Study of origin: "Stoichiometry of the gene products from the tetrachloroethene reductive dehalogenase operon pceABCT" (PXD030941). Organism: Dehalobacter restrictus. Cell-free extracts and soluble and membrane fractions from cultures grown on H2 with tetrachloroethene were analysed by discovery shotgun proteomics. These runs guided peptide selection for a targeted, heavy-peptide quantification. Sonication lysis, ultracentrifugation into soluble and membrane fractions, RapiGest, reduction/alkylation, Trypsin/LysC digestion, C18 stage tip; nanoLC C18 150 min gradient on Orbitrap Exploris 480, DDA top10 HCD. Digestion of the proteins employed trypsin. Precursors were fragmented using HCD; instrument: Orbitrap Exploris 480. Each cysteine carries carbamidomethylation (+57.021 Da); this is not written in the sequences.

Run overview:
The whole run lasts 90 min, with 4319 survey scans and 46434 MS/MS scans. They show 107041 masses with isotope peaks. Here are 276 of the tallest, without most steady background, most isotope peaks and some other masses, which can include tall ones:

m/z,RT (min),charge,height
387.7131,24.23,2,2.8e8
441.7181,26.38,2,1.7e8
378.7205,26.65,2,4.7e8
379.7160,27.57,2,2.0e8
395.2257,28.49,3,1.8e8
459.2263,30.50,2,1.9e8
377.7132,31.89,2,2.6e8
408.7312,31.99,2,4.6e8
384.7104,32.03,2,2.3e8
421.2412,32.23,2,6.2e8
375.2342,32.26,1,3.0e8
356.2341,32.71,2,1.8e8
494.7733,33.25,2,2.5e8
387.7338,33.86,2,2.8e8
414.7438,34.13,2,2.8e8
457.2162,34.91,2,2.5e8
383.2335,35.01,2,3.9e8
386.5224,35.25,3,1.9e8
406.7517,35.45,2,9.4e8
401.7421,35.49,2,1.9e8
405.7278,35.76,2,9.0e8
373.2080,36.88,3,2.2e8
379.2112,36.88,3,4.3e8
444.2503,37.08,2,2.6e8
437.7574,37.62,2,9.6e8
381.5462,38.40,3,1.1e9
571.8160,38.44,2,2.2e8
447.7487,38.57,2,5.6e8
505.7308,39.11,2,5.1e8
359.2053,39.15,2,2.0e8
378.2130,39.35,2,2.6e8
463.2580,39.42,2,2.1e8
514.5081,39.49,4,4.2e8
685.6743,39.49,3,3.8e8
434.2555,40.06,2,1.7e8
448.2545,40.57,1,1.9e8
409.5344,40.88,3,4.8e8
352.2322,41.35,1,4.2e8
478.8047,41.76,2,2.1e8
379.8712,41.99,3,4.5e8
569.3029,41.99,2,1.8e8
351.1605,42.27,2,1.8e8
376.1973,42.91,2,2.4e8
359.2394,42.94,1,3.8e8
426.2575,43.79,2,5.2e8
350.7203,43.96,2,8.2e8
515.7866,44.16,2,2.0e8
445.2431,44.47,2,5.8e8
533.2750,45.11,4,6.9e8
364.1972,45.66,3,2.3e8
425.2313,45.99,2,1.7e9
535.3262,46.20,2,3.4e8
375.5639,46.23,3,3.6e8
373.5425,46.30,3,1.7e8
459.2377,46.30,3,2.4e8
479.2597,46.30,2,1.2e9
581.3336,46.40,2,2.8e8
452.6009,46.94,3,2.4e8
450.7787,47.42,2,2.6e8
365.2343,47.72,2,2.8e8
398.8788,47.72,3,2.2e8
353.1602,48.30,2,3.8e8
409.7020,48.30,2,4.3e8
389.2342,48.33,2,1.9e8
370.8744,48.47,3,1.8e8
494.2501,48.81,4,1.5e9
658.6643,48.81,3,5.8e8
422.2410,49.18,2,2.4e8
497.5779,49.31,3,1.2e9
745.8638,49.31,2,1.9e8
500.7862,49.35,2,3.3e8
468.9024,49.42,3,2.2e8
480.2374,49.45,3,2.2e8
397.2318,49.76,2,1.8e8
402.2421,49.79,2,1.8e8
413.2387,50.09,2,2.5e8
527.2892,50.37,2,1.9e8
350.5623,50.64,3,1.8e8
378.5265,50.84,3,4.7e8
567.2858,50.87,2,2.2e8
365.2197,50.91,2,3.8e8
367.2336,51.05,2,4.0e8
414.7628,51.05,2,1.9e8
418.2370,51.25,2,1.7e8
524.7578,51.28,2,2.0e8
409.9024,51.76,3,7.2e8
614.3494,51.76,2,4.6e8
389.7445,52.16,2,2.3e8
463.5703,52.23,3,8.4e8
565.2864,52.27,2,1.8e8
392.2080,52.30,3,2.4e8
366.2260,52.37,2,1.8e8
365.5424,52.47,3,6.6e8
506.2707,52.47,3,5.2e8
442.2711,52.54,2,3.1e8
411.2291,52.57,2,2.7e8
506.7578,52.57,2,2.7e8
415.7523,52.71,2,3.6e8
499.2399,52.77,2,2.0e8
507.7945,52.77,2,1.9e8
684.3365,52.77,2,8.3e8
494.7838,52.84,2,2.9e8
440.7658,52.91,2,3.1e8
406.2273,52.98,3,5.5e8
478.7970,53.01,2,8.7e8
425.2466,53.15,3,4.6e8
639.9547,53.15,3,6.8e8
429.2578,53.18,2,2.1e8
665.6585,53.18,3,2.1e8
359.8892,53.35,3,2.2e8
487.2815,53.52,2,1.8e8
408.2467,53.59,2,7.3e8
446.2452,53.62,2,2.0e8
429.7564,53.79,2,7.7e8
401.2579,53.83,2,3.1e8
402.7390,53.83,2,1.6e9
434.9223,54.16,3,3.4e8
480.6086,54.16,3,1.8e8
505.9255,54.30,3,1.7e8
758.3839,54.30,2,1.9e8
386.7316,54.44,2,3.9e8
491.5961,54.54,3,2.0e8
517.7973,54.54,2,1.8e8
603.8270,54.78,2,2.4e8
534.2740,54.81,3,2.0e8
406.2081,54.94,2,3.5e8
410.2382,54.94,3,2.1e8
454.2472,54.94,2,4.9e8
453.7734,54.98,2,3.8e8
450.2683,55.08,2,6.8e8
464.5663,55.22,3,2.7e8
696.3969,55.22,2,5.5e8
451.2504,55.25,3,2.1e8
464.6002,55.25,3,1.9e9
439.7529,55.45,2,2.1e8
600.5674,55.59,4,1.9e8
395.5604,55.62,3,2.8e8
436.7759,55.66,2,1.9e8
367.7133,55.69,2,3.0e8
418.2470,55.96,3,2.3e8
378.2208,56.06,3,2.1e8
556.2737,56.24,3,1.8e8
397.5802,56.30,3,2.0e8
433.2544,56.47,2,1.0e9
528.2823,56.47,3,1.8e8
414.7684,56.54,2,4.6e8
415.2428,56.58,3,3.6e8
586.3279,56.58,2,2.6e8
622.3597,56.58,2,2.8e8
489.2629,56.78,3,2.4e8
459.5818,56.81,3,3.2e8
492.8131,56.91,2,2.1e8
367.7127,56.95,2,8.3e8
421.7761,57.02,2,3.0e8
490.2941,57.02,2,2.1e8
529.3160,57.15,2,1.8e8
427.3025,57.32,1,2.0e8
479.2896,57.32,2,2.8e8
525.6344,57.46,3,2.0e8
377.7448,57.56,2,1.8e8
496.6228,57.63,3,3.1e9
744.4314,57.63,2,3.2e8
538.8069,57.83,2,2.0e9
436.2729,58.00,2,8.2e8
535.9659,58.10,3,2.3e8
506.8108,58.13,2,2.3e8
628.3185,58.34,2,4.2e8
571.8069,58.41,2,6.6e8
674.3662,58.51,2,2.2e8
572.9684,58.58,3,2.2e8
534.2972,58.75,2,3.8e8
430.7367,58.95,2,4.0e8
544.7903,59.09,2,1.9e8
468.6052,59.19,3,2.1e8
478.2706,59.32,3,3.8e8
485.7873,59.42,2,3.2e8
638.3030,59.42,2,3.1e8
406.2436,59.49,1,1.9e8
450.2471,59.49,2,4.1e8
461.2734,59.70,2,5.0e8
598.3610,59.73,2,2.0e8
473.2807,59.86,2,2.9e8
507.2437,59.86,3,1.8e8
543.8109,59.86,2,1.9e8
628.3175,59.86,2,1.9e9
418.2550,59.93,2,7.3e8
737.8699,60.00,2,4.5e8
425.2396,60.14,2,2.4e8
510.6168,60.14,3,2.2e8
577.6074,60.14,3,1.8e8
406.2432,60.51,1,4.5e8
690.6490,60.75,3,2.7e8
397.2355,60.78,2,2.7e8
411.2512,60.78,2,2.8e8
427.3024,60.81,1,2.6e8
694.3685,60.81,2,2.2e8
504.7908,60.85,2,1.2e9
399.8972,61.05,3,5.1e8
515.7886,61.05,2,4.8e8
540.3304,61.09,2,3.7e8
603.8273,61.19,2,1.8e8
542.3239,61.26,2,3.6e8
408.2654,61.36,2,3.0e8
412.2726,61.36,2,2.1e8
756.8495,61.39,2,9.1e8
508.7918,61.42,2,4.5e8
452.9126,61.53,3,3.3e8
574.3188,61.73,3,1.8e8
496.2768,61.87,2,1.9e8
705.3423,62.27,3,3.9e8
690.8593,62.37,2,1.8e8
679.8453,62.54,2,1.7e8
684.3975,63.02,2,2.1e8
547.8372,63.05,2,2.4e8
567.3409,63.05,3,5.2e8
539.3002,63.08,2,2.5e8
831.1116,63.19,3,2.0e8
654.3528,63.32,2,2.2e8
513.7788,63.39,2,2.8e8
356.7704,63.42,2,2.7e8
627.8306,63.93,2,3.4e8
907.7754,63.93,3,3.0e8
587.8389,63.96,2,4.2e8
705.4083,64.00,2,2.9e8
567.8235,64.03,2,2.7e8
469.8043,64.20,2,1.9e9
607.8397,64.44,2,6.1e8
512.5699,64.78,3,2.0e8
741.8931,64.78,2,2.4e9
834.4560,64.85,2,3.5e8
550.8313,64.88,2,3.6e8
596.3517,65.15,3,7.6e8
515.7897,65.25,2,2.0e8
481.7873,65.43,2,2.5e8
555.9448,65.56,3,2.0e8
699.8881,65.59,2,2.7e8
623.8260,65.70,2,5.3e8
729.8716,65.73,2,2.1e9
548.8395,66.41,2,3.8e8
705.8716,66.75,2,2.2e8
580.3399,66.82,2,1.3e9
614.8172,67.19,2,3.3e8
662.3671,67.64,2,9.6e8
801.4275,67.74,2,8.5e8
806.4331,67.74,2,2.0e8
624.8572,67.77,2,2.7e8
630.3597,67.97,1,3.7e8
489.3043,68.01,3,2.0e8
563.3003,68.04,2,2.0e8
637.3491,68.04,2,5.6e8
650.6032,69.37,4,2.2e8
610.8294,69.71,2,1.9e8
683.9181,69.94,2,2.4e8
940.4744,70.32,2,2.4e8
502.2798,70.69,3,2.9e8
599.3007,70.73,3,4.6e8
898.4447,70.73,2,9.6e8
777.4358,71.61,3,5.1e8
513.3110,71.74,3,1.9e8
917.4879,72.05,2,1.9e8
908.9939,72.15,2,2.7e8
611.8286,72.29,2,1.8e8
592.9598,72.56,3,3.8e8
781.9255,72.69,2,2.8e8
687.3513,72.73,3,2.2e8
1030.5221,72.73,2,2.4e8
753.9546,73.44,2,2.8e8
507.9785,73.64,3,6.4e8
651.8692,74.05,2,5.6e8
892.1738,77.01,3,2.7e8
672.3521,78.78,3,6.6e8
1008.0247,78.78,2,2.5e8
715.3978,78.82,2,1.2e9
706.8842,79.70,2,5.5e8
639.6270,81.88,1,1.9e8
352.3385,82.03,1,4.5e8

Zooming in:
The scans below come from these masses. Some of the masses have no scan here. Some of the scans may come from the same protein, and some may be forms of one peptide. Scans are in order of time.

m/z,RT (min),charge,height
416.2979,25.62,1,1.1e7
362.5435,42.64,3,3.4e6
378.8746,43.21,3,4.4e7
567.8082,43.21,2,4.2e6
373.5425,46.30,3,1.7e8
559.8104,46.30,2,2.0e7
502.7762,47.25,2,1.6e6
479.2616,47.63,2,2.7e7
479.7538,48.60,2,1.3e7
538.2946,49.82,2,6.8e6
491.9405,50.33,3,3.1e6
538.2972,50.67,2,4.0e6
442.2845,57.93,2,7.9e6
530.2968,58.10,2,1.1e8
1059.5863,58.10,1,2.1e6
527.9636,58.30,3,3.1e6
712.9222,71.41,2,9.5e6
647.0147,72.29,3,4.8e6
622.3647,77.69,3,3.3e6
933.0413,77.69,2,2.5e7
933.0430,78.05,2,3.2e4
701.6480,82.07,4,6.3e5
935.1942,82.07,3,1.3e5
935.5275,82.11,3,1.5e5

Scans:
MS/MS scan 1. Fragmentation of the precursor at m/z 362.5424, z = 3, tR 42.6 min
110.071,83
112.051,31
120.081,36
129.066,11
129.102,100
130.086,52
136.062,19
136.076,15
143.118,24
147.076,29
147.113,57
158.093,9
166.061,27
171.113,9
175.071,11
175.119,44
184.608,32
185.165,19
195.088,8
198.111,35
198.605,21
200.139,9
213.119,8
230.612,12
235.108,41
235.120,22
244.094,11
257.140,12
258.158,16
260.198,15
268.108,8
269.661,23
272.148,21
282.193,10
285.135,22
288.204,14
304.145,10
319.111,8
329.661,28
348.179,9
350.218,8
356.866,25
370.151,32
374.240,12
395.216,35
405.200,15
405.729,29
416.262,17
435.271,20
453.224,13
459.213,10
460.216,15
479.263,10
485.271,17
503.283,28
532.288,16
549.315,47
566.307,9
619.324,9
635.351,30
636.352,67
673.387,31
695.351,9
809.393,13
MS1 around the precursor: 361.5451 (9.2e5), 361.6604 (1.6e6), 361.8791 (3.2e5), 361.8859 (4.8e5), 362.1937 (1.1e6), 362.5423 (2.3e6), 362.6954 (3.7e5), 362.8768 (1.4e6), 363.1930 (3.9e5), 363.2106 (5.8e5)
Interpreted peaks:
- y1, 147.113
- y2, 260.198
- y3, 374.240
- y4, 503.283
- y6, 673.387
- y7^2, 405.729
- y8^2, 479.263
- y1-H2O, 129.102
- y1-NH3, 130.086
- y4-H2O, 485.271
- b2-H2O, 258.158
- b3-H2O, 395.216
- b3-H2O^2, 198.111
- b3-NH3^2, 198.605
- b4-NH3, 453.224
- b5-NH3, 566.307
- b6-NH3, 695.351
- b6-NH3^2, 348.179
- b7-NH3, 809.393
- b7-NH3^2, 405.200
- precursor-NH3^3, 356.866
- immonium H, 110.071
- immonium F, 120.081
Peptide: KFHGLENLK
P(correct): 99%
Protein: Nicotinate-nucleotide--dimethylbenzimidazole phosphoribosyltransferase (cobT, A0A857DIK5)

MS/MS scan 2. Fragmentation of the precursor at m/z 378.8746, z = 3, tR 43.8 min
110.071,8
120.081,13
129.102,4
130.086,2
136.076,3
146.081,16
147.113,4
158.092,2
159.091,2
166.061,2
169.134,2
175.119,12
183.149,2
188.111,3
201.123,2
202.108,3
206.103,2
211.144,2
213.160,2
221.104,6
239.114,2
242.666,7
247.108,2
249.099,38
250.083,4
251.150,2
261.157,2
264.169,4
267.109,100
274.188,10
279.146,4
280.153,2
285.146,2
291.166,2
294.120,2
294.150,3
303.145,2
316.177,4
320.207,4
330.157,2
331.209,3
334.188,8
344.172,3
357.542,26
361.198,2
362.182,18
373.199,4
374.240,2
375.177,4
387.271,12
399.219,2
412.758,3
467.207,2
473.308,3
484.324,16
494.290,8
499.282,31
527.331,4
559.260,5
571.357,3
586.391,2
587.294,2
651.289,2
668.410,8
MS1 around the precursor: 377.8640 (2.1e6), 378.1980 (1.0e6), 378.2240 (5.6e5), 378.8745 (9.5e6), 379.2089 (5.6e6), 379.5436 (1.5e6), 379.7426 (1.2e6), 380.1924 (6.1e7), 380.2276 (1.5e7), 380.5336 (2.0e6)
Interpreted peaks:
- y1, 175.119
- y2, 274.188
- y3, 387.271
- y4, 484.324
- y4^2, 242.666
- y5, 571.357
- y6, 668.410
- y7^2, 412.758
- y8^2, 494.290
- b3, 467.207
- b5, 651.289
- y1-NH3, 158.092
- b2-CH4SO, 247.108
- b5-CH4SO, 587.294
- precursor-CH4SO^3, 357.542
- precursor-NH3^3, 373.199
- immonium Y, 136.076
Peptide: M[Oxidation]YRPSPLVR
P(correct): 99%

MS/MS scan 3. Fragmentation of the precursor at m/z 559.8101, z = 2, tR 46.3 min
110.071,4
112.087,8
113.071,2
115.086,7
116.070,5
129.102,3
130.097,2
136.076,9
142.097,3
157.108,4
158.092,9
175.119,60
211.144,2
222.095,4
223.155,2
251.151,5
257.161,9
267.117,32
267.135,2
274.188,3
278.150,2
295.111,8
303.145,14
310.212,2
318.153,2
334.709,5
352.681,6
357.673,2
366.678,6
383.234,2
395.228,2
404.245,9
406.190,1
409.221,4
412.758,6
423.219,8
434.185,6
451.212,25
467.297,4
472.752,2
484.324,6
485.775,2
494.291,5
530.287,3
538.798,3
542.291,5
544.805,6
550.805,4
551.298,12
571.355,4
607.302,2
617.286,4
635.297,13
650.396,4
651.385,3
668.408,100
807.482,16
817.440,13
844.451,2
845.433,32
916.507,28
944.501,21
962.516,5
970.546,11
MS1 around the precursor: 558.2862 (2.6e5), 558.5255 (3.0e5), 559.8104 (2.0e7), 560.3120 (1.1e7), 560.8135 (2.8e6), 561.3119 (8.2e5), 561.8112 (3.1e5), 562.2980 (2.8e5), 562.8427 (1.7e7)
Against scan 2, this peptide measures about 16.00 Da lighter. The peaks in common include scan 2's y1, y2, y4, y5, y6, y7^2 and y8^2. Moved by the same mass: that scan's b3 to 451.212, b5 to 635.297.
Interpreted peaks:
- y1, 175.119
- y2, 274.188
- y4, 484.324
- y5, 571.355
- y6, 668.408
- y6^2, 334.709
- y7^2, 412.758
- y8^2, 494.291
- b2, 295.111
- b3, 451.212
- b5, 635.297
- b5^2, 318.153
- b6^2, 366.678
- b7, 845.433
- b7^2, 423.219
- b8, 944.501
- b8^2, 472.752
- y1-H2O, 157.108
- y1-NH3, 158.092
- y2-NH3, 257.161
- y4-NH3, 467.297
- y6-H2O, 650.396
- y6-NH3, 651.385
- y7-NH3, 807.482
- y7-NH3^2, 404.245
- y8-NH3, 970.546
- y8-NH3^2, 485.775
- b3-NH3, 434.185
- b5-H2O, 617.286
- b6-H2O^2, 357.673
- a2, 267.117
- a5, 607.302
- a7, 817.440
- a8, 916.507
- precursor-H2O^2, 550.805
- precursor-NH3^2, 551.298
- PL internal, 211.144
- PLV internal, 310.212
- PSPL internal, 395.228
- immonium R-NH3, 112.087
- immonium Y, 136.076
Peptide: MYRPSPLVR
P(correct): 99%

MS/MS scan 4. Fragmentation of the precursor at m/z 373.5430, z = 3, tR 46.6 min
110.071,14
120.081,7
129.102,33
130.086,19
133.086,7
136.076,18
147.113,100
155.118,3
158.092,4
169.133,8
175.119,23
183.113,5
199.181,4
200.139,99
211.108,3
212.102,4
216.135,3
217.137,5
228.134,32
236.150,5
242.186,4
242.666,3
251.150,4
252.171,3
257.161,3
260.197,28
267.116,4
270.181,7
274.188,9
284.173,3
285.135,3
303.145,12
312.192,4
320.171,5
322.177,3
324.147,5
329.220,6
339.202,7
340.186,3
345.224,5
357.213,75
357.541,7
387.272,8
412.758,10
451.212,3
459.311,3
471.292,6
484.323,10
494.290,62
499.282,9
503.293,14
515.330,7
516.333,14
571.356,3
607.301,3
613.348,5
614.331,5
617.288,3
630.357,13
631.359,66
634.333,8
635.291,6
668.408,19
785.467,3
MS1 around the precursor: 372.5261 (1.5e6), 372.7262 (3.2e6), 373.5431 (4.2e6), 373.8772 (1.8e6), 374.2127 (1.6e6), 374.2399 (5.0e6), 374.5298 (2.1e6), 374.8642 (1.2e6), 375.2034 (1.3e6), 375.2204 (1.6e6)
Same neutral mass as scan 3, in a different charge state and at about the same time. Recurring here: that scan's b5, y1, y2, y4, y5, y6, y7^2 and y8^2.
Interpreted peaks:
- y1, 175.119
- y2, 274.188
- y3, 387.272
- y4, 484.323
- y4^2, 242.666
- y5, 571.356
- y6, 668.408
- y7^2, 412.758
- y8^2, 494.290
- b3, 451.212
- b5, 635.291
- y1-NH3, 158.092
- y2-NH3, 257.161
- b5-H2O, 617.288
- a2, 267.116
- a5, 607.301
- immonium Y, 136.076
Peptide: MYRPSPLVR
P(correct): 99%

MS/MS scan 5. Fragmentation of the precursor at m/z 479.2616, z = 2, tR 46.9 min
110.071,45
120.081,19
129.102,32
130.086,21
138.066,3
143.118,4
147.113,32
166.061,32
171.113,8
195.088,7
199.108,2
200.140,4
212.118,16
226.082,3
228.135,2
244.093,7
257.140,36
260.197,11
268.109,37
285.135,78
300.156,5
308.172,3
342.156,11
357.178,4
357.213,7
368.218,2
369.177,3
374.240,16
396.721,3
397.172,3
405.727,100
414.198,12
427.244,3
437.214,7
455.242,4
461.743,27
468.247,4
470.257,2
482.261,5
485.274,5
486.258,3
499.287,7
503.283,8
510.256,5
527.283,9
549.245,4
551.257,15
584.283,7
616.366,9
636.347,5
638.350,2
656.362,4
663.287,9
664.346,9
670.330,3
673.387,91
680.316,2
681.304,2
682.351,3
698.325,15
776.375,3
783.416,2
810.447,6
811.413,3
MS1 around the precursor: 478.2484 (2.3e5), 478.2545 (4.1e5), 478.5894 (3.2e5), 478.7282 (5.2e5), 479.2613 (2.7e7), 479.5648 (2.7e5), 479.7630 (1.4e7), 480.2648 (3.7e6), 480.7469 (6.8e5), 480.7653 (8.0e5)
Relative to scan 1, this peptide measures about 128.10 Da lighter. Shared peaks include that scan's y1, y2, y3, y4, y6 and y7^2.
Interpreted peaks:
- y1, 147.113
- y2, 260.197
- y3, 374.240
- y4, 503.283
- y5, 616.366
- y6, 673.387
- y7, 810.447
- y7^2, 405.727
- b2, 285.135
- b3, 342.156
- b4, 455.242
- b5, 584.283
- b6, 698.325
- b7, 811.413
- y1-H2O, 129.102
- y1-NH3, 130.086
- y3-NH3, 357.213
- y4-H2O, 485.274
- y4-NH3, 486.258
- y6-NH3, 656.362
- y7-H2O^2, 396.721
- b6-H2O, 680.316
- b6-NH3, 681.304
- a2, 257.140
- a4, 427.244
- a6, 670.330
- a7, 783.416
- precursor-H2O^2, 470.257
- GL-CO internal, 143.118
- GL internal, 171.113
- HG internal, 195.088
- NL-CO internal, 200.140
- EN-H2O internal, 226.082
- NL internal, 228.135
- EN internal, 244.093
- GLE internal, 300.156
- HGL internal, 308.172
- LEN internal, 357.178
- GLEN internal, 414.198
- HGLE internal, 437.214
- immonium H, 110.071
- immonium F, 120.081
Peptide: FHGLENLK
P(correct): 99%
Protein: Nicotinate-nucleotide--dimethylbenzimidazole phosphoribosyltransferase (cobT, A0A857DIK5)

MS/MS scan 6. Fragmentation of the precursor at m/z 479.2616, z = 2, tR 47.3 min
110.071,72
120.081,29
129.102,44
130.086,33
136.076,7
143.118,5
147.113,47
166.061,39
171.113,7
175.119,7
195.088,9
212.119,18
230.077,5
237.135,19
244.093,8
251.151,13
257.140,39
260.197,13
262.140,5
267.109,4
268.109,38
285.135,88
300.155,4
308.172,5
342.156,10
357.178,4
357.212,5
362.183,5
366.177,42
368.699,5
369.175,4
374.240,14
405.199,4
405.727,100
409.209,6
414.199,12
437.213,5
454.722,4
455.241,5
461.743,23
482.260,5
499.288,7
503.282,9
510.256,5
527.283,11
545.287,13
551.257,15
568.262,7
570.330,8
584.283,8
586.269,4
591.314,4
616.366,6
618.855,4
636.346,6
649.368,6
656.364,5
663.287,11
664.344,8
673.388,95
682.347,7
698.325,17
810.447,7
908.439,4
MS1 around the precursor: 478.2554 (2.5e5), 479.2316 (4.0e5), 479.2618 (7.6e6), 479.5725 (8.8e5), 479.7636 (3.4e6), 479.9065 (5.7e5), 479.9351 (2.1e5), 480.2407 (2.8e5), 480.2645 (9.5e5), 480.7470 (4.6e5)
Same precursor as scan 5 and at about the same time. The peaks in common include that scan's y1, y2, y3, y4, y5, y6, y7 and y7^2.
Interpreted peaks:
- y1, 147.113
- y2, 260.197
- y3, 374.240
- y4, 503.282
- y5, 616.366
- y6, 673.388
- y7, 810.447
- y7^2, 405.727
- b2, 285.135
- b3, 342.156
- b4, 455.241
- b5, 584.283
- b6, 698.325
- y1-H2O, 129.102
- y1-NH3, 130.086
- y3-NH3, 357.212
- y6-NH3, 656.364
- a2, 257.140
- GL-CO internal, 143.118
- GL internal, 171.113
- HG internal, 195.088
- EN internal, 244.093
- GLE internal, 300.155
- HGL internal, 308.172
- LEN internal, 357.178
- HGLE internal, 437.213
- immonium H, 110.071
- immonium F, 120.081
Peptide: FHGLENLK
P(correct): 99%
Protein: Nicotinate-nucleotide--dimethylbenzimidazole phosphoribosyltransferase (cobT, A0A857DIK5)
Further peaks fit a co-eluting peptide: DNALNPEHPCLR, 3+, precursor 479.23. Ions: y1 175.119, b2 230.077, b4 414.199, y4 545.287, y5 682.347, y7 908.439

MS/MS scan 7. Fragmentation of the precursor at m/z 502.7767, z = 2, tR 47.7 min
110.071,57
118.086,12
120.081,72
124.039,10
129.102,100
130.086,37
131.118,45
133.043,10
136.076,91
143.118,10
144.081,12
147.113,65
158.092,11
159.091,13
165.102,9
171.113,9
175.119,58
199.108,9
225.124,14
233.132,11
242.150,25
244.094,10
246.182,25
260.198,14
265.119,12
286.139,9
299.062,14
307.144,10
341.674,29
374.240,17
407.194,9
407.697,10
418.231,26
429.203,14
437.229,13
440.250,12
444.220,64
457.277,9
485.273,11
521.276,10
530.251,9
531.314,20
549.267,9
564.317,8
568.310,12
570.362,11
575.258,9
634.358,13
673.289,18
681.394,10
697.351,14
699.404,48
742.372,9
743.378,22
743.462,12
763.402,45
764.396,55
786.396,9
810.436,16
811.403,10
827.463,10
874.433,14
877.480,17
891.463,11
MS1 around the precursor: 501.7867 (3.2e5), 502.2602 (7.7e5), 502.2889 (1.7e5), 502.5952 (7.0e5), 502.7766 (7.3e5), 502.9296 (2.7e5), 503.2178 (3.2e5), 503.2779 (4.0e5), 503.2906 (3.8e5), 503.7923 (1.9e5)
Interpreted peaks:
- y1, 147.113
- y2, 260.198
- y4, 374.240
- y5, 521.276
- y6, 634.358
- y7, 763.402
- y8, 891.463
- b2, 242.150
- y1-H2O, 129.102
- y1-NH3, 130.086
- y5-CH4SO, 457.277
- y6-CH4SO, 570.362
- y7-CH4SO, 699.404
- y8-CH4SO, 827.463
- y8-NH3, 874.433
- y8-H2O^2, 437.229
- b2-NH3, 225.124
Peptide: LQELM[Oxidation]GGIK
P(correct): 99%
Protein: Nicotinate-nucleotide--dimethylbenzimidazole phosphoribosyltransferase (cobT, A0A857DIK5)

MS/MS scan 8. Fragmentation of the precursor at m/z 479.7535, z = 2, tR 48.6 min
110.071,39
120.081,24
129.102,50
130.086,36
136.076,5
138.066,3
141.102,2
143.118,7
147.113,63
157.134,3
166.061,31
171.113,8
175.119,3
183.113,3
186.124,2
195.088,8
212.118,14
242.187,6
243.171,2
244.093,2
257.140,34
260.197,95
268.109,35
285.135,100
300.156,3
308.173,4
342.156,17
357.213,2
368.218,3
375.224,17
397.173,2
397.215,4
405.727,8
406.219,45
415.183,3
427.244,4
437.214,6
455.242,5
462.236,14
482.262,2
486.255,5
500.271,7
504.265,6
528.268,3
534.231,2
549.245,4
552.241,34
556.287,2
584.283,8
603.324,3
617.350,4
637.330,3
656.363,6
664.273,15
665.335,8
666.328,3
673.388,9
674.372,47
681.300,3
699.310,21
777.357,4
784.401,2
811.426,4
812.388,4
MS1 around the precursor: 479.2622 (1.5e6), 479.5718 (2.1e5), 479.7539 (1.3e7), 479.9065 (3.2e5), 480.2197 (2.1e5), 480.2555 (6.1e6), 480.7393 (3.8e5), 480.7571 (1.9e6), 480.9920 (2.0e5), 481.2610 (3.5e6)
Compared with scan 5, the neutral mass is about 0.98 Da heavier. The peaks in common include that scan's b2, b3, b4, b5, y1 and y2. Shifted by that mass: scan 5's b6 to 699.310, b7 to 812.388, y3 to 375.224, y4 to 504.265, y5 to 617.350.
Interpreted peaks:
- y1, 147.113
- y2, 260.197
- y3, 375.224
- y4, 504.265
- y5, 617.350
- y6, 674.372
- y7, 811.426
- y7^2, 406.219
- b2, 285.135
- b3, 342.156
- b4, 455.242
- b5, 584.283
- b6, 699.310
- b7, 812.388
- y1-H2O, 129.102
- y1-NH3, 130.086
- y2-H2O, 242.187
- y2-NH3, 243.171
- y3-H2O, 357.213
- y4-H2O, 486.255
- y6-H2O, 656.363
- y7-H2O^2, 397.215
- b6-H2O, 681.300
- a2, 257.140
- a4, 427.244
- a5, 556.287
- a7, 784.401
- GL-CO internal, 143.118
- GL internal, 171.113
- HG internal, 195.088
- GLE internal, 300.156
- HGL internal, 308.173
- GLEN[Deamidated] internal, 415.183
- HGLE internal, 437.214
- immonium H, 110.071
- immonium F, 120.081
Peptide: FHGLEN[Deamidated]LK
P(correct): 99%
Protein: Nicotinate-nucleotide--dimethylbenzimidazole phosphoribosyltransferase (cobT, A0A857DIK5)

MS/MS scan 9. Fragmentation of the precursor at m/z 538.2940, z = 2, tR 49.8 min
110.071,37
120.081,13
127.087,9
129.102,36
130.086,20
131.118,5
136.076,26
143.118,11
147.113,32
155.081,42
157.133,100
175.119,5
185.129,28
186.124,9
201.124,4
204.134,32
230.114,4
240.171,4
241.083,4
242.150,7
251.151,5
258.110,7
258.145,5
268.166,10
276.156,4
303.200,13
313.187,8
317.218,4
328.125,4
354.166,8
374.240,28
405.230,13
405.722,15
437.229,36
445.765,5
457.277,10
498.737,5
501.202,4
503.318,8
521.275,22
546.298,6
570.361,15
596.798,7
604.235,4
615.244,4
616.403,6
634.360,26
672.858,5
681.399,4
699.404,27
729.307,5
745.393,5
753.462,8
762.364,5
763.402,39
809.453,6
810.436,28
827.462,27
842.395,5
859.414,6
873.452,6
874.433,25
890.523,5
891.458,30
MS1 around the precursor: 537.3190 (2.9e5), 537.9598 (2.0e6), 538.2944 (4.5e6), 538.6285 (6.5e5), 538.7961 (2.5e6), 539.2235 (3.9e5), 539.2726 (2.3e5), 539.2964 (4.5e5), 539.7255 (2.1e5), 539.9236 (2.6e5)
Relative to scan 7, the neutral mass is about 71.03 Da heavier. Shared peaks include that scan's y1, y4, y5, y6, y7 and y8. Shifted by that mass: that scan's b2 to 313.187 (b3 here).
Interpreted peaks:
- y1, 147.113
- y3, 317.218
- y4, 374.240
- y5, 521.275
- y6, 634.360
- y7, 763.402
- y8, 891.458
- b2, 185.129
- b3, 313.187
- y1-H2O, 129.102
- y1-NH3, 130.086
- y5-CH4SO, 457.277
- y6-CH4SO, 570.361
- y7-CH4SO, 699.404
- y7-H2O, 745.393
- y8-CH4SO, 827.462
- y8-H2O, 873.452
- y8-NH3, 874.433
- y8-H2O^2, 437.229
- a2, 157.133
- QE-CO internal, 230.114
- LQ internal, 242.150
- QE internal, 258.110
Peptide: ALQELM[Oxidation]GGIK
P(correct): 98%
Protein: Nicotinate-nucleotide--dimethylbenzimidazole phosphoribosyltransferase (cobT, A0A857DIK5)

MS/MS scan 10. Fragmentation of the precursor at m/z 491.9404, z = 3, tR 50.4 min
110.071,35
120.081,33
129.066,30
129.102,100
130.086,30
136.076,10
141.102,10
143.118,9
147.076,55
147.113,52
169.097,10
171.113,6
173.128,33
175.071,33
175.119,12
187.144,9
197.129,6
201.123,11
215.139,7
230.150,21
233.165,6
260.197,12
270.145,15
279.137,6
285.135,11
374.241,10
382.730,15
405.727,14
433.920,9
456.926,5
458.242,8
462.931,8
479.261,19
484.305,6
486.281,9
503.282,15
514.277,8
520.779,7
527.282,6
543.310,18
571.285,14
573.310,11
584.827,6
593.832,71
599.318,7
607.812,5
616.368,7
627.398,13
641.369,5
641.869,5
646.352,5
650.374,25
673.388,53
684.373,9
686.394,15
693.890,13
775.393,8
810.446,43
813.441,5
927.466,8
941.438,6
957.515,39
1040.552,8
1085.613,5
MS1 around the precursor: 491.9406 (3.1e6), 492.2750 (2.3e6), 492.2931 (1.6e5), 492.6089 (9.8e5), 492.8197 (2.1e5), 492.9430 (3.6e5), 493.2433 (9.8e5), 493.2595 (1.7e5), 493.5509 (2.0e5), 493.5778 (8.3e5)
Relative to scan 1, the neutral mass is about 388.19 Da heavier. Shared peaks include scan 1's y1, y2, y3, y4, y6, y7^2 and y8^2.
Interpreted peaks:
- y1, 147.113
- y2, 260.197
- y3, 374.241
- y4, 503.282
- y5, 616.368
- y6, 673.388
- y7, 810.446
- y7^2, 405.727
- y8, 957.515
- y8^2, 479.261
- y9, 1085.613
- y9^2, 543.310
- y10^2, 593.832
- y11^2, 650.374
- y11^3, 433.920
- y12^2, 693.890
- y12^3, 462.931
- b2, 175.071
- b11^2, 607.812
- y1-H2O, 129.102
- y1-NH3, 130.086
- y10-H2O^2, 584.827
- y11-H2O^2, 641.369
- b3-H2O, 270.145
- b6-H2O, 646.352
- a2, 147.076
- GL-CO internal, 143.118
- GL internal, 171.113
- SL-CO internal, 173.128
- LT-CO internal, 187.144
- LT-H2O internal, 197.129
- SL internal, 201.123
- LT internal, 215.139
- TK internal, 230.150
- FH internal, 285.135
- TKFH internal, 514.277
- immonium H, 110.071
- immonium F, 120.081
- y11-H2O^2 iso1, 641.869
Peptide: SSLTKFHGLENLK
P(correct): 99%
Protein: Nicotinate-nucleotide--dimethylbenzimidazole phosphoribosyltransferase (cobT, A0A857DIK5)

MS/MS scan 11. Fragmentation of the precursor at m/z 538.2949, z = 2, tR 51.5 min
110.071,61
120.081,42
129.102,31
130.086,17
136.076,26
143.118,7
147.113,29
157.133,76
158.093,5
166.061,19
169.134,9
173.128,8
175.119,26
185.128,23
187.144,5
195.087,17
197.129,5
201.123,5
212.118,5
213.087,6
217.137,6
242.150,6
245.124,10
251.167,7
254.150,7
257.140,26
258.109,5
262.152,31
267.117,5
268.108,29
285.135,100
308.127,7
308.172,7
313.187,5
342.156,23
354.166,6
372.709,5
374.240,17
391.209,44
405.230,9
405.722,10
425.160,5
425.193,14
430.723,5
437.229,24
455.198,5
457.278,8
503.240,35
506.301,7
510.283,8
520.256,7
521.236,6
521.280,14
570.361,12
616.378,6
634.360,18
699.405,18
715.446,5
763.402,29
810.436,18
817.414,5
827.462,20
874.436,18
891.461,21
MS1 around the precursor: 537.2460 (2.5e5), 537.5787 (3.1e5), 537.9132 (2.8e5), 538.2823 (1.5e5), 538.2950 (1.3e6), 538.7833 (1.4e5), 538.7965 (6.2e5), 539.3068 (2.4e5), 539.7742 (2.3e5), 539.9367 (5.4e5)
Same precursor as scan 9, but 2 min later. Recurring here: scan 9's b2, b3, y1, y4, y5, y6, y7 and y8.
Interpreted peaks:
- y1, 147.113
- y4, 374.240
- y5, 521.280
- y6, 634.360
- y7, 763.402
- y8, 891.461
- b2, 185.128
- b3, 313.187
- y1-H2O, 129.102
- y1-NH3, 130.086
- y5-CH4SO, 457.278
- y6-CH4SO, 570.361
- y7-CH4SO, 699.405
- y8-CH4SO, 827.462
- y8-NH3, 874.436
- y8-H2O^2, 437.229
- a2, 157.133
Peptide: ALQELM[Oxidation]GGIK
P(correct): 99%
Protein: Nicotinate-nucleotide--dimethylbenzimidazole phosphoribosyltransferase (cobT, A0A857DIK5)

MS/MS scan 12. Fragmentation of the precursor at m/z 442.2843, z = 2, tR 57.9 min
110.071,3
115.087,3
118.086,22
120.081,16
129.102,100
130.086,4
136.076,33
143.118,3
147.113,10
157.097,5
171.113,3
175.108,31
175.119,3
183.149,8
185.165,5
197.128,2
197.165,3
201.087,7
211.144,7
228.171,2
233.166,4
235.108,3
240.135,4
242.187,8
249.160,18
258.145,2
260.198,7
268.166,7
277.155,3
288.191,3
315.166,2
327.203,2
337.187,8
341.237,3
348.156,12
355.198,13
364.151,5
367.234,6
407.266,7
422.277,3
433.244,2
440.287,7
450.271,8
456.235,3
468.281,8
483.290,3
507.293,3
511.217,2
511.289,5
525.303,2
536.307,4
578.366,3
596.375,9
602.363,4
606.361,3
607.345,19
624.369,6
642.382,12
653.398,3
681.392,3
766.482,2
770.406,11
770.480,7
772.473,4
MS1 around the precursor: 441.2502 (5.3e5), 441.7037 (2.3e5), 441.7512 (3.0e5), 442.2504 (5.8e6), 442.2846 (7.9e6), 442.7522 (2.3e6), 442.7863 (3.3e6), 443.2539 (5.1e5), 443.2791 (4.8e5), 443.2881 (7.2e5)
Interpreted peaks:
- y1, 118.086
- y2, 175.108
- y3, 288.191
- y7, 642.382
- y8, 770.480
- b2, 242.187
- b6, 596.375
- b8, 766.482
- y2-H2O, 157.097
- y7-H2O, 624.369
- b6-H2O, 578.366
Peptide: IKPLGSLGV
P(correct): 98%
Protein: Nicotinate-nucleotide--dimethylbenzimidazole phosphoribosyltransferase (cobT, A0A857DIK5)

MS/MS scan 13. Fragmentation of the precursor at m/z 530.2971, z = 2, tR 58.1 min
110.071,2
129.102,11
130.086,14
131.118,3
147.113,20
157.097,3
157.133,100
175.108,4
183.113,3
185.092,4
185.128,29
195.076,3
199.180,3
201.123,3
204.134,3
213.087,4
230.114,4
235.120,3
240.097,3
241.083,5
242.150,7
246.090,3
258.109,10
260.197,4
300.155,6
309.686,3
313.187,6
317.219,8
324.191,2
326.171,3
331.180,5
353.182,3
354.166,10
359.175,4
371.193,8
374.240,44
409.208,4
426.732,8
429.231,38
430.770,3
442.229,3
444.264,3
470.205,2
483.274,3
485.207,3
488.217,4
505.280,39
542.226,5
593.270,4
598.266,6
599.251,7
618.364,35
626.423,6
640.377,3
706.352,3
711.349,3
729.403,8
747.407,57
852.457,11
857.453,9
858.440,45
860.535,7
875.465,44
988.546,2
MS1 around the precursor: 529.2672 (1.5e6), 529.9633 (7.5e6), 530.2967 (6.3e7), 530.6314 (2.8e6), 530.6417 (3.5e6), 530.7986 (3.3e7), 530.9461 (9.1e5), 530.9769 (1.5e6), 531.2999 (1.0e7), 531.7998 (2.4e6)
Against scan 9, this peptide measures about 15.99 Da lighter. Shared peaks include that scan's b2, b3, y1, y3 and y4. Moved by the same mass: scan 9's y5 to 505.280, y6 to 618.364, y7 to 747.407, y8 to 875.465.
Interpreted peaks:
- y1, 147.113
- y2, 260.197
- y3, 317.219
- y4, 374.240
- y5, 505.280
- y6, 618.364
- y6^2, 309.686
- y7, 747.407
- y8, 875.465
- y9, 988.546
- b2, 185.128
- b3, 313.187
- b4, 442.229
- y1-H2O, 129.102
- y1-NH3, 130.086
- y7-H2O, 729.403
- y8-H2O, 857.453
- y8-NH3, 858.440
- y8-H2O^2, 429.231
- a2, 157.133
- QE-CO internal, 230.114
- QE-H2O internal, 240.097
- LQ internal, 242.150
- MGG internal, 246.090
- QE internal, 258.109
- LQE-H2O internal, 353.182
- LMGG internal, 359.175
- LQE internal, 371.193
Peptide: ALQELMGGIK
P(correct): 99%
Protein: Nicotinate-nucleotide--dimethylbenzimidazole phosphoribosyltransferase (cobT, A0A857DIK5)

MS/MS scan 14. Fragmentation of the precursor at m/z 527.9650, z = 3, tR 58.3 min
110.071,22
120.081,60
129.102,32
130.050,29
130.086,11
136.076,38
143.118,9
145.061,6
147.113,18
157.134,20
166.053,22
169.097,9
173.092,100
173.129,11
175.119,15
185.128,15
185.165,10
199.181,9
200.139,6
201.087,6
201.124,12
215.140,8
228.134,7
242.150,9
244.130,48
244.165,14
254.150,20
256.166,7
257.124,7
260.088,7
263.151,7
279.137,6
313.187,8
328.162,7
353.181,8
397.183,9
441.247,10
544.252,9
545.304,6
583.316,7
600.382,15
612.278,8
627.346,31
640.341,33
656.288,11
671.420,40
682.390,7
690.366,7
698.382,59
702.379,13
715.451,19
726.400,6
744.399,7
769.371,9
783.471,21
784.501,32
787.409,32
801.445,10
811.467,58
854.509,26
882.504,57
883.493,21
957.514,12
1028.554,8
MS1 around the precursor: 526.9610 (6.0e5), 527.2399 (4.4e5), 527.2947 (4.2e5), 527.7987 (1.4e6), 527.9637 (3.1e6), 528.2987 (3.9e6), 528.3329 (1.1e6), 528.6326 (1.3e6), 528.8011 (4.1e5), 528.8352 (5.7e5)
Interpreted peaks:
- y1, 147.113
- y2, 244.165
- y5, 583.316
- y6, 640.341
- y7, 787.409
- y9, 957.514
- y10, 1028.554
- b2, 185.128
- b3, 313.187
- b4, 441.247
- b7, 682.390
- y1-H2O, 129.102
- y1-NH3, 130.086
- a2, 157.134
- LAG internal, 242.150
- AQQ internal, 328.162
- GTTH internal, 397.183
- immonium H, 110.071
- immonium F, 120.081
Peptide: IAQQLAGIFGTTHPK
P(correct): 99%
Protein: Nicotinate-nucleotide--dimethylbenzimidazole phosphoribosyltransferase (cobT, A0A857DIK5)

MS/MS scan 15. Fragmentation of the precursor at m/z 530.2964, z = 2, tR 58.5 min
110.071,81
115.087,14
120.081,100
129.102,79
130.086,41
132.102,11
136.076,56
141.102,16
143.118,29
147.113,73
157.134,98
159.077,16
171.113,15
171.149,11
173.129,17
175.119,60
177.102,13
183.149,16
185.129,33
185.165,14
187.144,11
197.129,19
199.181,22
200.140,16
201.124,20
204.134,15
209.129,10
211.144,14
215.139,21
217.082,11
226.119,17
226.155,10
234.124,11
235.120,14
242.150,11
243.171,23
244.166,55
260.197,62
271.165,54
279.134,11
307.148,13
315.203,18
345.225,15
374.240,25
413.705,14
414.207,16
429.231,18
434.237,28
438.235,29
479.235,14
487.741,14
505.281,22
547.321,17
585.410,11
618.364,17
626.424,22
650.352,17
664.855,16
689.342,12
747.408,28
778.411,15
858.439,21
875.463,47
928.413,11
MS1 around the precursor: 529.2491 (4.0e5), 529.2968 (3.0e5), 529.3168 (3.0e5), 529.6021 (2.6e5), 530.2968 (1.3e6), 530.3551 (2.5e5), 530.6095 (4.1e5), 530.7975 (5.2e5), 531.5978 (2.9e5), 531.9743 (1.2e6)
The same precursor as scan 13 and at about the same time. Recurring here: that scan's b2, y1, y2, y4, y5, y6, y7 and y8.
Interpreted peaks:
- y1, 147.113
- y2, 260.197
- y4, 374.240
- y5, 505.281
- y6, 618.364
- y7, 747.408
- y8, 875.463
- y8^2, 438.235
- b2, 185.129
- y1-H2O, 129.102
- y1-NH3, 130.086
- y2-NH3, 243.171
- y8-NH3, 858.439
- y8-H2O^2, 429.231
- a2, 157.134
Peptide: ALQELMGGIK
P(correct): 99%
Protein: Nicotinate-nucleotide--dimethylbenzimidazole phosphoribosyltransferase (cobT, A0A857DIK5)

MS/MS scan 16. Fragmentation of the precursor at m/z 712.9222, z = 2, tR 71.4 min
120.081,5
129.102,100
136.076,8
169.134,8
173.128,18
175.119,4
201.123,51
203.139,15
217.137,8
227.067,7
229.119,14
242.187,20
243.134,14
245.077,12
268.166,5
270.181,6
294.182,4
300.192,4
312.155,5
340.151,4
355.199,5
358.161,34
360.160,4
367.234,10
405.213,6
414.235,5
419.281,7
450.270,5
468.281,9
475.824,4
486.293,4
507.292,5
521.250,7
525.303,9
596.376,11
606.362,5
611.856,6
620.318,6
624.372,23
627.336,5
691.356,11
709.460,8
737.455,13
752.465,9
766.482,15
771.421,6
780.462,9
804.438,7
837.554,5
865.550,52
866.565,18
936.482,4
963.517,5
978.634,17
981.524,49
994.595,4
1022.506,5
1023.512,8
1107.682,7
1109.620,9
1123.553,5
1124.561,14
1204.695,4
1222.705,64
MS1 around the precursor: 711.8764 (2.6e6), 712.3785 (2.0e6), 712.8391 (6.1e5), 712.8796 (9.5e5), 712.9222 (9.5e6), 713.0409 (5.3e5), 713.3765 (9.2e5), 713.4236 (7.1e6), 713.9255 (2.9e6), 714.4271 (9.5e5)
Relative to scan 12, the neutral mass is about 541.28 Da heavier. Recurring here: scan 12's b2, b6 and b8.
Interpreted peaks:
- y2, 203.139
- b2, 242.187
- b6, 596.376
- b7, 709.460
- b8, 766.482
- b9, 865.550
- b10, 978.634
- b11, 1107.682
- b12, 1222.705
- b12^2, 611.856
- b12-H2O, 1204.695
- a9, 837.554
- PLG internal, 268.166
- LGV internal, 270.181
- LED-H2O internal, 340.151
- PLGS internal, 355.199
- LED internal, 358.161
- PLGSL internal, 468.281
- PLGSLG internal, 525.303
Peptide: IKPLGSLGVLEDIA
P(correct): 99%
Protein: Nicotinate-nucleotide--dimethylbenzimidazole phosphoribosyltransferase (cobT, A0A857DIK5)

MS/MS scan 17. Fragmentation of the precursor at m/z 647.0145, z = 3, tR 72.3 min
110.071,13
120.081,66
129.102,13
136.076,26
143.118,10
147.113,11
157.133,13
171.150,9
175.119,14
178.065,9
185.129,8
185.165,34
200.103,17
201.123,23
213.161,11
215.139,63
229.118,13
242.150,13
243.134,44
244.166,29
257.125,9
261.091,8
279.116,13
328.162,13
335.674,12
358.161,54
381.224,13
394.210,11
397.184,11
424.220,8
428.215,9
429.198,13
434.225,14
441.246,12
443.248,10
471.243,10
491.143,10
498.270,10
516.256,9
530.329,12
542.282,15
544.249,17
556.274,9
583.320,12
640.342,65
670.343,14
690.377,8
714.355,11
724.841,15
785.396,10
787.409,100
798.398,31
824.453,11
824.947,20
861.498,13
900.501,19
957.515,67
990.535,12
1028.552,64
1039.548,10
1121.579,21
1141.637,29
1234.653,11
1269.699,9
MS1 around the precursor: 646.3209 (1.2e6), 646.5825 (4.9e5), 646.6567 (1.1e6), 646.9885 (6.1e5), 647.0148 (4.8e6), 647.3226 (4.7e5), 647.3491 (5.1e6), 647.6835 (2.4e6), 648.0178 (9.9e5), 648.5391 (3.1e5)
Relative to scan 14, this peptide measures about 357.15 Da heavier. Recurring here: scan 14's y1, y2, y5, y6, y7, y9 and y10. Shifted by that mass: that scan's b2 to 542.282 (b5 here), b3 to 670.343 (b6 here), b4 to 798.398 (b7 here), b7 to 1039.548 (b10 here).
Interpreted peaks:
- y1, 147.113
- y2, 244.166
- y3, 381.224
- y5, 583.320
- y6, 640.342
- y7, 787.409
- y7^2, 394.210
- y8, 900.501
- y9, 957.515
- y10, 1028.552
- y11, 1141.637
- y12, 1269.699
- b2, 243.134
- b3, 358.161
- b4, 471.243
- b5, 542.282
- b6, 670.343
- b7, 798.398
- b10, 1039.548
- y1-H2O, 129.102
- y13-H2O^2, 690.377
- a2, 215.139
- a4, 443.248
- IA-CO internal, 157.133
- IA internal, 185.129
- AQ internal, 200.103
- DI-CO internal, 201.123
- DI internal, 229.118
- QL internal, 242.150
- QQ internal, 257.125
- AQQ internal, 328.162
- GTTH internal, 397.184
- DIAQ internal, 428.215
- EDIA internal, 429.198
- IAQQ internal, 441.246
- immonium H, 110.071
- immonium F, 120.081
Peptide: LEDIAQQLAGIFGTTHPK
P(correct): 99%
Protein: Nicotinate-nucleotide--dimethylbenzimidazole phosphoribosyltransferase (cobT, A0A857DIK5)

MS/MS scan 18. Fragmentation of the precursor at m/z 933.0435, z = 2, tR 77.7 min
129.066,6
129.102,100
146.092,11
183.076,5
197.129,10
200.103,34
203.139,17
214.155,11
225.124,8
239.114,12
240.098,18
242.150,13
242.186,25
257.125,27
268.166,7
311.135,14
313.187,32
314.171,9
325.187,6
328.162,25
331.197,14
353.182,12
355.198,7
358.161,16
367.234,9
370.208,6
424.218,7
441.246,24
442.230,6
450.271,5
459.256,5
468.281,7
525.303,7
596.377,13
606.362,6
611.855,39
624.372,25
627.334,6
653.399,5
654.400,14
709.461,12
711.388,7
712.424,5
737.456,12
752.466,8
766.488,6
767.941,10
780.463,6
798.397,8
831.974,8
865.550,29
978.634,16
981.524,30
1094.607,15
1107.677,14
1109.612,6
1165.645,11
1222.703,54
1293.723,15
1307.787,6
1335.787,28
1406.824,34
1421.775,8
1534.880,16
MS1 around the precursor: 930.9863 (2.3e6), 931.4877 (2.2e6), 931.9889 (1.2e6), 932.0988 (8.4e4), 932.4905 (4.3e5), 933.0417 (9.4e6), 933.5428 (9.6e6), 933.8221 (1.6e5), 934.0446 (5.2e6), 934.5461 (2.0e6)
Relative to scan 16, this peptide measures about 440.24 Da heavier. Recurring here: that scan's b7, b8, b9, b10, b11, b12, b12^2 and y2.
Interpreted peaks:
- y2, 203.139
- y3, 331.197
- y4, 459.256
- b2, 242.186
- b6, 596.377
- b7, 709.461
- b8, 766.488
- b9, 865.550
- b10, 978.634
- b11, 1107.677
- b12, 1222.703
- b12^2, 611.855
- b13, 1335.787
- b14, 1406.824
- b15, 1534.880
- b15^2, 767.941
- b16^2, 831.974
- y3-H2O, 313.187
- y3-NH3, 314.171
- y4-H2O, 441.246
- y4-NH3, 442.230
- a13, 1307.787
- PLG internal, 268.166
- AQQ internal, 328.162
- PLGS internal, 355.198
- LED internal, 358.161
- QQL internal, 370.208
- PLGSL internal, 468.281
- PLGSLG internal, 525.303
Peptide: IKPLGSLGVLEDIAQQLA
P(correct): 99%
Protein: Nicotinate-nucleotide--dimethylbenzimidazole phosphoribosyltransferase (cobT, A0A857DIK5)

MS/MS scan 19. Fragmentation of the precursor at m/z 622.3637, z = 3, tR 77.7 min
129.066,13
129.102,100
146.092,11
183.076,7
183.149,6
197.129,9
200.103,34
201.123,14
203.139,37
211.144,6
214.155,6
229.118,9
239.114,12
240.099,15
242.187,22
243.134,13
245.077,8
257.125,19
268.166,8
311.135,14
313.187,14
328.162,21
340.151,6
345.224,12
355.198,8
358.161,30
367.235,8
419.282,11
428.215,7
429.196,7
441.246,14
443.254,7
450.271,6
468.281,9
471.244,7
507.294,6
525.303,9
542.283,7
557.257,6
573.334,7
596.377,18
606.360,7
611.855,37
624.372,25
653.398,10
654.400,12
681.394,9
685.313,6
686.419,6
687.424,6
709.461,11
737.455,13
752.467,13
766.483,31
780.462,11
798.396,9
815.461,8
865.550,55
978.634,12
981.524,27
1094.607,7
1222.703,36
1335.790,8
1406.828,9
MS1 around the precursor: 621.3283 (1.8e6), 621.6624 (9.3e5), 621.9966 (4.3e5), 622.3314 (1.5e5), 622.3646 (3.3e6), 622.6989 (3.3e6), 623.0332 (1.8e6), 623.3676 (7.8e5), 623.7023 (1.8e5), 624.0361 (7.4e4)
The same neutral mass as scan 18, at another charge and at about the same time. Shared peaks include scan 18's b8, b9, b10, b12, b12^2, b13, b14 and y2.
Interpreted peaks:
- y2, 203.139
- b2, 242.187
- b6, 596.377
- b7, 709.461
- b8, 766.483
- b9, 865.550
- b10, 978.634
- b12, 1222.703
- b12^2, 611.855
- b13, 1335.790
- b14, 1406.828
- y3-H2O, 313.187
- y4-H2O, 441.246
- PLG internal, 268.166
- AQQ internal, 328.162
- LED-H2O internal, 340.151
- PLGS internal, 355.198
- LED internal, 358.161
- DIAQ internal, 428.215
- EDIA internal, 429.196
- PLGSL internal, 468.281
- LEDI internal, 471.244
- PLGSLG internal, 525.303
Peptide: IKPLGSLGVLEDIAQQLA
P(correct): 99%
Protein: Nicotinate-nucleotide--dimethylbenzimidazole phosphoribosyltransferase (cobT, A0A857DIK5)

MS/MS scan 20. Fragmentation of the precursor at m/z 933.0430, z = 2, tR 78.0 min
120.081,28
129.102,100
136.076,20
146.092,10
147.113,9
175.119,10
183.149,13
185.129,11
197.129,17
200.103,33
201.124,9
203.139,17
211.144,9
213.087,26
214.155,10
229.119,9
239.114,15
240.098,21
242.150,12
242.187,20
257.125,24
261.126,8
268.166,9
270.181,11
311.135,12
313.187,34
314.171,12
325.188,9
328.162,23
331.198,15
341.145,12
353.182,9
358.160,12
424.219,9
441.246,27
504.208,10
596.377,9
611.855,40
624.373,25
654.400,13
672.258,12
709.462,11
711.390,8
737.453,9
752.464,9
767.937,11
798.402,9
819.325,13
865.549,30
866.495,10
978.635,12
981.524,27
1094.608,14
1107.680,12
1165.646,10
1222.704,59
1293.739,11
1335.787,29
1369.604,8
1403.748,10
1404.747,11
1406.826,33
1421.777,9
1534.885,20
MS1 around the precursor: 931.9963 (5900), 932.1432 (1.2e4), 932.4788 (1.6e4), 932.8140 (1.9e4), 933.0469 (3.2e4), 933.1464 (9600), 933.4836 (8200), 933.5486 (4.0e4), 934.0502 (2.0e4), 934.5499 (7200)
Same precursor as scan 18 and at about the same time. The peaks in common include that scan's b11, b12, b12^2, b13, b14, b15, y2 and y3.
Interpreted peaks:
- y2, 203.139
- y3, 331.198
- b2, 242.187
- b6, 596.377
- b7, 709.462
- b9, 865.549
- b10, 978.635
- b11, 1107.680
- b12, 1222.704
- b12^2, 611.855
- b13, 1335.787
- b14, 1406.826
- b15, 1534.885
- y2-H2O, 185.129
- y3-H2O, 313.187
- y3-NH3, 314.171
- y4-H2O, 441.246
- PLG internal, 268.166
- LGV internal, 270.181
- AQQ internal, 328.162
- LED internal, 358.160
Peptide: IKPLGSLGVLEDIAQQLA
P(correct): 99%
Protein: Nicotinate-nucleotide--dimethylbenzimidazole phosphoribosyltransferase (cobT, A0A857DIK5)

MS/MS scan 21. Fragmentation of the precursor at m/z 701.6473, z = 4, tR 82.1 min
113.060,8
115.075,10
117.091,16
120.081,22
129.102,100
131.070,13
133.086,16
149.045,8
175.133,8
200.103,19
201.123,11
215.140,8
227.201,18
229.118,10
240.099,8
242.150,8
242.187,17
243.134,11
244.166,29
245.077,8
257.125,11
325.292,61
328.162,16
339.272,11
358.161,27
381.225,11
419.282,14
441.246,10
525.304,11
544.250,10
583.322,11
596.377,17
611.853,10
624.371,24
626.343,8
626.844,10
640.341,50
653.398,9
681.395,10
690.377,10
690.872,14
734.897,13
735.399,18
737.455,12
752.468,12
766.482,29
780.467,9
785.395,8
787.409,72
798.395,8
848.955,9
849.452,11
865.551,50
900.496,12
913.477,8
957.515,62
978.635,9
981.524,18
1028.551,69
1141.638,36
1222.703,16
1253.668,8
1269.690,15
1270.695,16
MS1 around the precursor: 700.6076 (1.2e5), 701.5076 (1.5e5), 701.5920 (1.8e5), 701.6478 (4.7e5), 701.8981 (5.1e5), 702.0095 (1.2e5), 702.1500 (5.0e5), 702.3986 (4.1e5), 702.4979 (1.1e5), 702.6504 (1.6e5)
Relative to scan 17, this peptide measures about 864.54 Da heavier. Recurring here: scan 17's y5, y6, y7, y8, y9, y10, y11 and y12. Moved by the same mass: that scan's b3 to 1222.703 (b12 here).
Interpreted peaks:
- y2, 244.166
- y3, 381.225
- y5, 583.322
- y6, 640.341
- y7, 787.409
- y8, 900.496
- y9, 957.515
- y10, 1028.551
- y11, 1141.638
- y12, 1269.690
- y14^2, 734.897
- y16^2, 848.955
- y17^2, 913.477
- b2, 242.187
- b6, 596.377
- b8, 766.482
- b9, 865.551
- b10, 978.635
- b12, 1222.703
- b12^2, 611.853
- y1-H2O, 129.102
- y12-H2O^2, 626.343
- y12-NH3^2, 626.844
- y13-H2O^2, 690.377
- y13-NH3^2, 690.872
- AQ internal, 200.103
- SL internal, 201.123
- LE-CO internal, 215.140
- DI internal, 229.118
- QL internal, 242.150
- LE internal, 243.134
- ED internal, 245.077
- QQ internal, 257.125
- AQQ internal, 328.162
- LED internal, 358.161
- IAQQ internal, 441.246
- PLGSLG internal, 525.304
- immonium F, 120.081
- y14^2 iso1, 735.399
- y16^2 iso1, 849.452
- y12 iso1, 1270.695
Peptide: IKPLGSLGVLEDIAQQLAGIFGTTHPK
P(correct): 99%
Protein: Nicotinate-nucleotide--dimethylbenzimidazole phosphoribosyltransferase (cobT, A0A857DIK5)

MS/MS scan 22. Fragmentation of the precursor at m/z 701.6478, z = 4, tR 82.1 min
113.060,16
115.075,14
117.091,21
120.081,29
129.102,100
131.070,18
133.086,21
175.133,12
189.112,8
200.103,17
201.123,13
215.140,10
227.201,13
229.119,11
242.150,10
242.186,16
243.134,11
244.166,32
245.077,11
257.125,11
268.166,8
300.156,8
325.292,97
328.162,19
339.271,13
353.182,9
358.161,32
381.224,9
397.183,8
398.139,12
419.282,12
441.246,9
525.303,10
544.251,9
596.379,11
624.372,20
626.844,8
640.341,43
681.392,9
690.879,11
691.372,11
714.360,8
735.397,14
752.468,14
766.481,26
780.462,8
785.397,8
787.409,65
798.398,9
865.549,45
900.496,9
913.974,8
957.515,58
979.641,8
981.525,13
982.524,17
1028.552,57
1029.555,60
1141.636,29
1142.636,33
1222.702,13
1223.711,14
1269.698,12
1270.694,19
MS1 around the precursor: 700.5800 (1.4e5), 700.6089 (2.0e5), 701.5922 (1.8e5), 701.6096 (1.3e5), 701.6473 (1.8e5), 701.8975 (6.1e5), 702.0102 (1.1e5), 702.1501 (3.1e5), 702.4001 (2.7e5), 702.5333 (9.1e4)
The same precursor as scan 21 and at about the same time. Shared peaks include scan 21's y3, y6, y7, y8, y9, y10, y11 and y12.
Interpreted peaks:
- y2, 244.166
- y3, 381.224
- y6, 640.341
- y7, 787.409
- y8, 900.496
- y9, 957.515
- y10, 1028.552
- y11, 1141.636
- y12, 1269.698
- b2, 242.186
- b6, 596.379
- b8, 766.481
- b9, 865.549
- b12, 1222.702
- y1-H2O, 129.102
- y12-NH3^2, 626.844
- LAG internal, 242.150
- PLG internal, 268.166
- DIA internal, 300.156
- AQQ internal, 328.162
- LED internal, 358.161
- GTTH internal, 397.183
- IAQQ internal, 441.246
- PLGSLG internal, 525.303
- immonium F, 120.081
- y10 iso1, 1029.555
- y11 iso1, 1142.636
- b12 iso1, 1223.711
- y12 iso1, 1270.694
Peptide: IKPLGSLGVLEDIAQQLAGIFGTTHPK
P(correct): 99%
Protein: Nicotinate-nucleotide--dimethylbenzimidazole phosphoribosyltransferase (cobT, A0A857DIK5)

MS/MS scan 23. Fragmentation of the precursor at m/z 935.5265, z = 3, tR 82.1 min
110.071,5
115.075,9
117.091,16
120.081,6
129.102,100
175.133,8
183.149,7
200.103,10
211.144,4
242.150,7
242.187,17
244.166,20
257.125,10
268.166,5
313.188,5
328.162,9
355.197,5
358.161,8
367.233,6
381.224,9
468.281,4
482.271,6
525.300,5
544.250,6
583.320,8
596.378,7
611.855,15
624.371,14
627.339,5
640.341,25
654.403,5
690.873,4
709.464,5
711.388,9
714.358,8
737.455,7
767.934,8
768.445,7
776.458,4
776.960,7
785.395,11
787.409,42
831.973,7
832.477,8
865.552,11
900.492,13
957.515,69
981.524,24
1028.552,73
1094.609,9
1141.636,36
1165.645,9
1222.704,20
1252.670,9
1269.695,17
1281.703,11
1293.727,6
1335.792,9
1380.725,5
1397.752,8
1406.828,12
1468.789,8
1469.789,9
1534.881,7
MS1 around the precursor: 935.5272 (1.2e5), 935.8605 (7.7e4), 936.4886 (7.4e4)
Interpreted peaks:
- y2, 244.166
- y3, 381.224
- y4, 482.271
- y5, 583.320
- y6, 640.341
- y7, 787.409
- y8, 900.492
- y9, 957.515
- y10, 1028.552
- y11, 1141.636
- y12, 1269.695
- y13, 1397.752
- y14, 1468.789
- y25^2, 1281.703
- b2, 242.187
- b6, 596.378
- b7, 709.464
- b9, 865.552
- b12, 1222.704
- b12^2, 611.855
- b13, 1335.792
- b14, 1406.828
- b15, 1534.881
- b16^2, 831.973
- y1-H2O, 129.102
- y12-NH3, 1252.670
- y13-NH3, 1380.725
- y13-NH3^2, 690.873
- PL-CO internal, 183.149
- AQ internal, 200.103
- PL internal, 211.144
- QL internal, 242.150
- QQ internal, 257.125
- PLG internal, 268.166
- IAQ internal, 313.188
- AQQ internal, 328.162
- PLGS internal, 355.197
- LED internal, 358.161
- PLGSL internal, 468.281
- PLGSLG internal, 525.300
- immonium H, 110.071
- immonium F, 120.081
- b16^2 iso1, 832.477
- y14 iso1, 1469.789
Peptide: IKPLGSLGVLEDIAQQLAGIFGTTHPK picked at isotope +1
P(correct): 99%
Protein: Nicotinate-nucleotide--dimethylbenzimidazole phosphoribosyltransferase (cobT, A0A857DIK5)

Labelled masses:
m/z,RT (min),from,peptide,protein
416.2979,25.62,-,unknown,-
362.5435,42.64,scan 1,KFHGLENLK,cobT
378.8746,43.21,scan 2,M[Oxidation]YRPSPLVR,-
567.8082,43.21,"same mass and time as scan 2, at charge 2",M[Oxidation]YRPSPLVR,-
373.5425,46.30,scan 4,MYRPSPLVR,-
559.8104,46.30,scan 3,MYRPSPLVR,-
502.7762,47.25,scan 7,LQELM[Oxidation]GGIK,cobT
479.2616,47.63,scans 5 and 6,FHGLENLK,cobT
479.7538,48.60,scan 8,FHGLEN[Deamidated]LK,cobT
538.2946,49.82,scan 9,ALQELM[Oxidation]GGIK,cobT
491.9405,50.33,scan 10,SSLTKFHGLENLK,cobT
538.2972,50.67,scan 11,ALQELM[Oxidation]GGIK,cobT
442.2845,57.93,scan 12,IKPLGSLGV,cobT
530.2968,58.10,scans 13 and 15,ALQELMGGIK,cobT
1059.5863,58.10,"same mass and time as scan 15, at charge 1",ALQELMGGIK,cobT
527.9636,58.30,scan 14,IAQQLAGIFGTTHPK,cobT
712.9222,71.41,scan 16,IKPLGSLGVLEDIA,cobT
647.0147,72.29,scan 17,LEDIAQQLAGIFGTTHPK,cobT
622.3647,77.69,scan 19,IKPLGSLGVLEDIAQQLA,cobT
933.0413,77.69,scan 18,IKPLGSLGVLEDIAQQLA,cobT
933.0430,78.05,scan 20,IKPLGSLGVLEDIAQQLA,cobT
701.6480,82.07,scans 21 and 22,IKPLGSLGVLEDIAQQLAGIFGTTHPK,cobT
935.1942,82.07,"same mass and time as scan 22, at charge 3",IKPLGSLGVLEDIAQQLAGIFGTTHPK,cobT
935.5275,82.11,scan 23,IKPLGSLGVLEDIAQQLAGIFGTTHPK picked at isotope +1,cobT

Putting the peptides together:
- Scans 1, 5, 6, 7, 8, 9, 10, 11, 12, 13, 14, 15, 16, 17, 18, 19, 20, 21, 22 and 23: 11 peptides of Nicotinate-nucleotide--dimethylbenzimidazole phosphoribosyltransferase (cobT, A0A857DIK5). These scans cover residues 2-14, 24-33 and 51-77 of its 372 residues.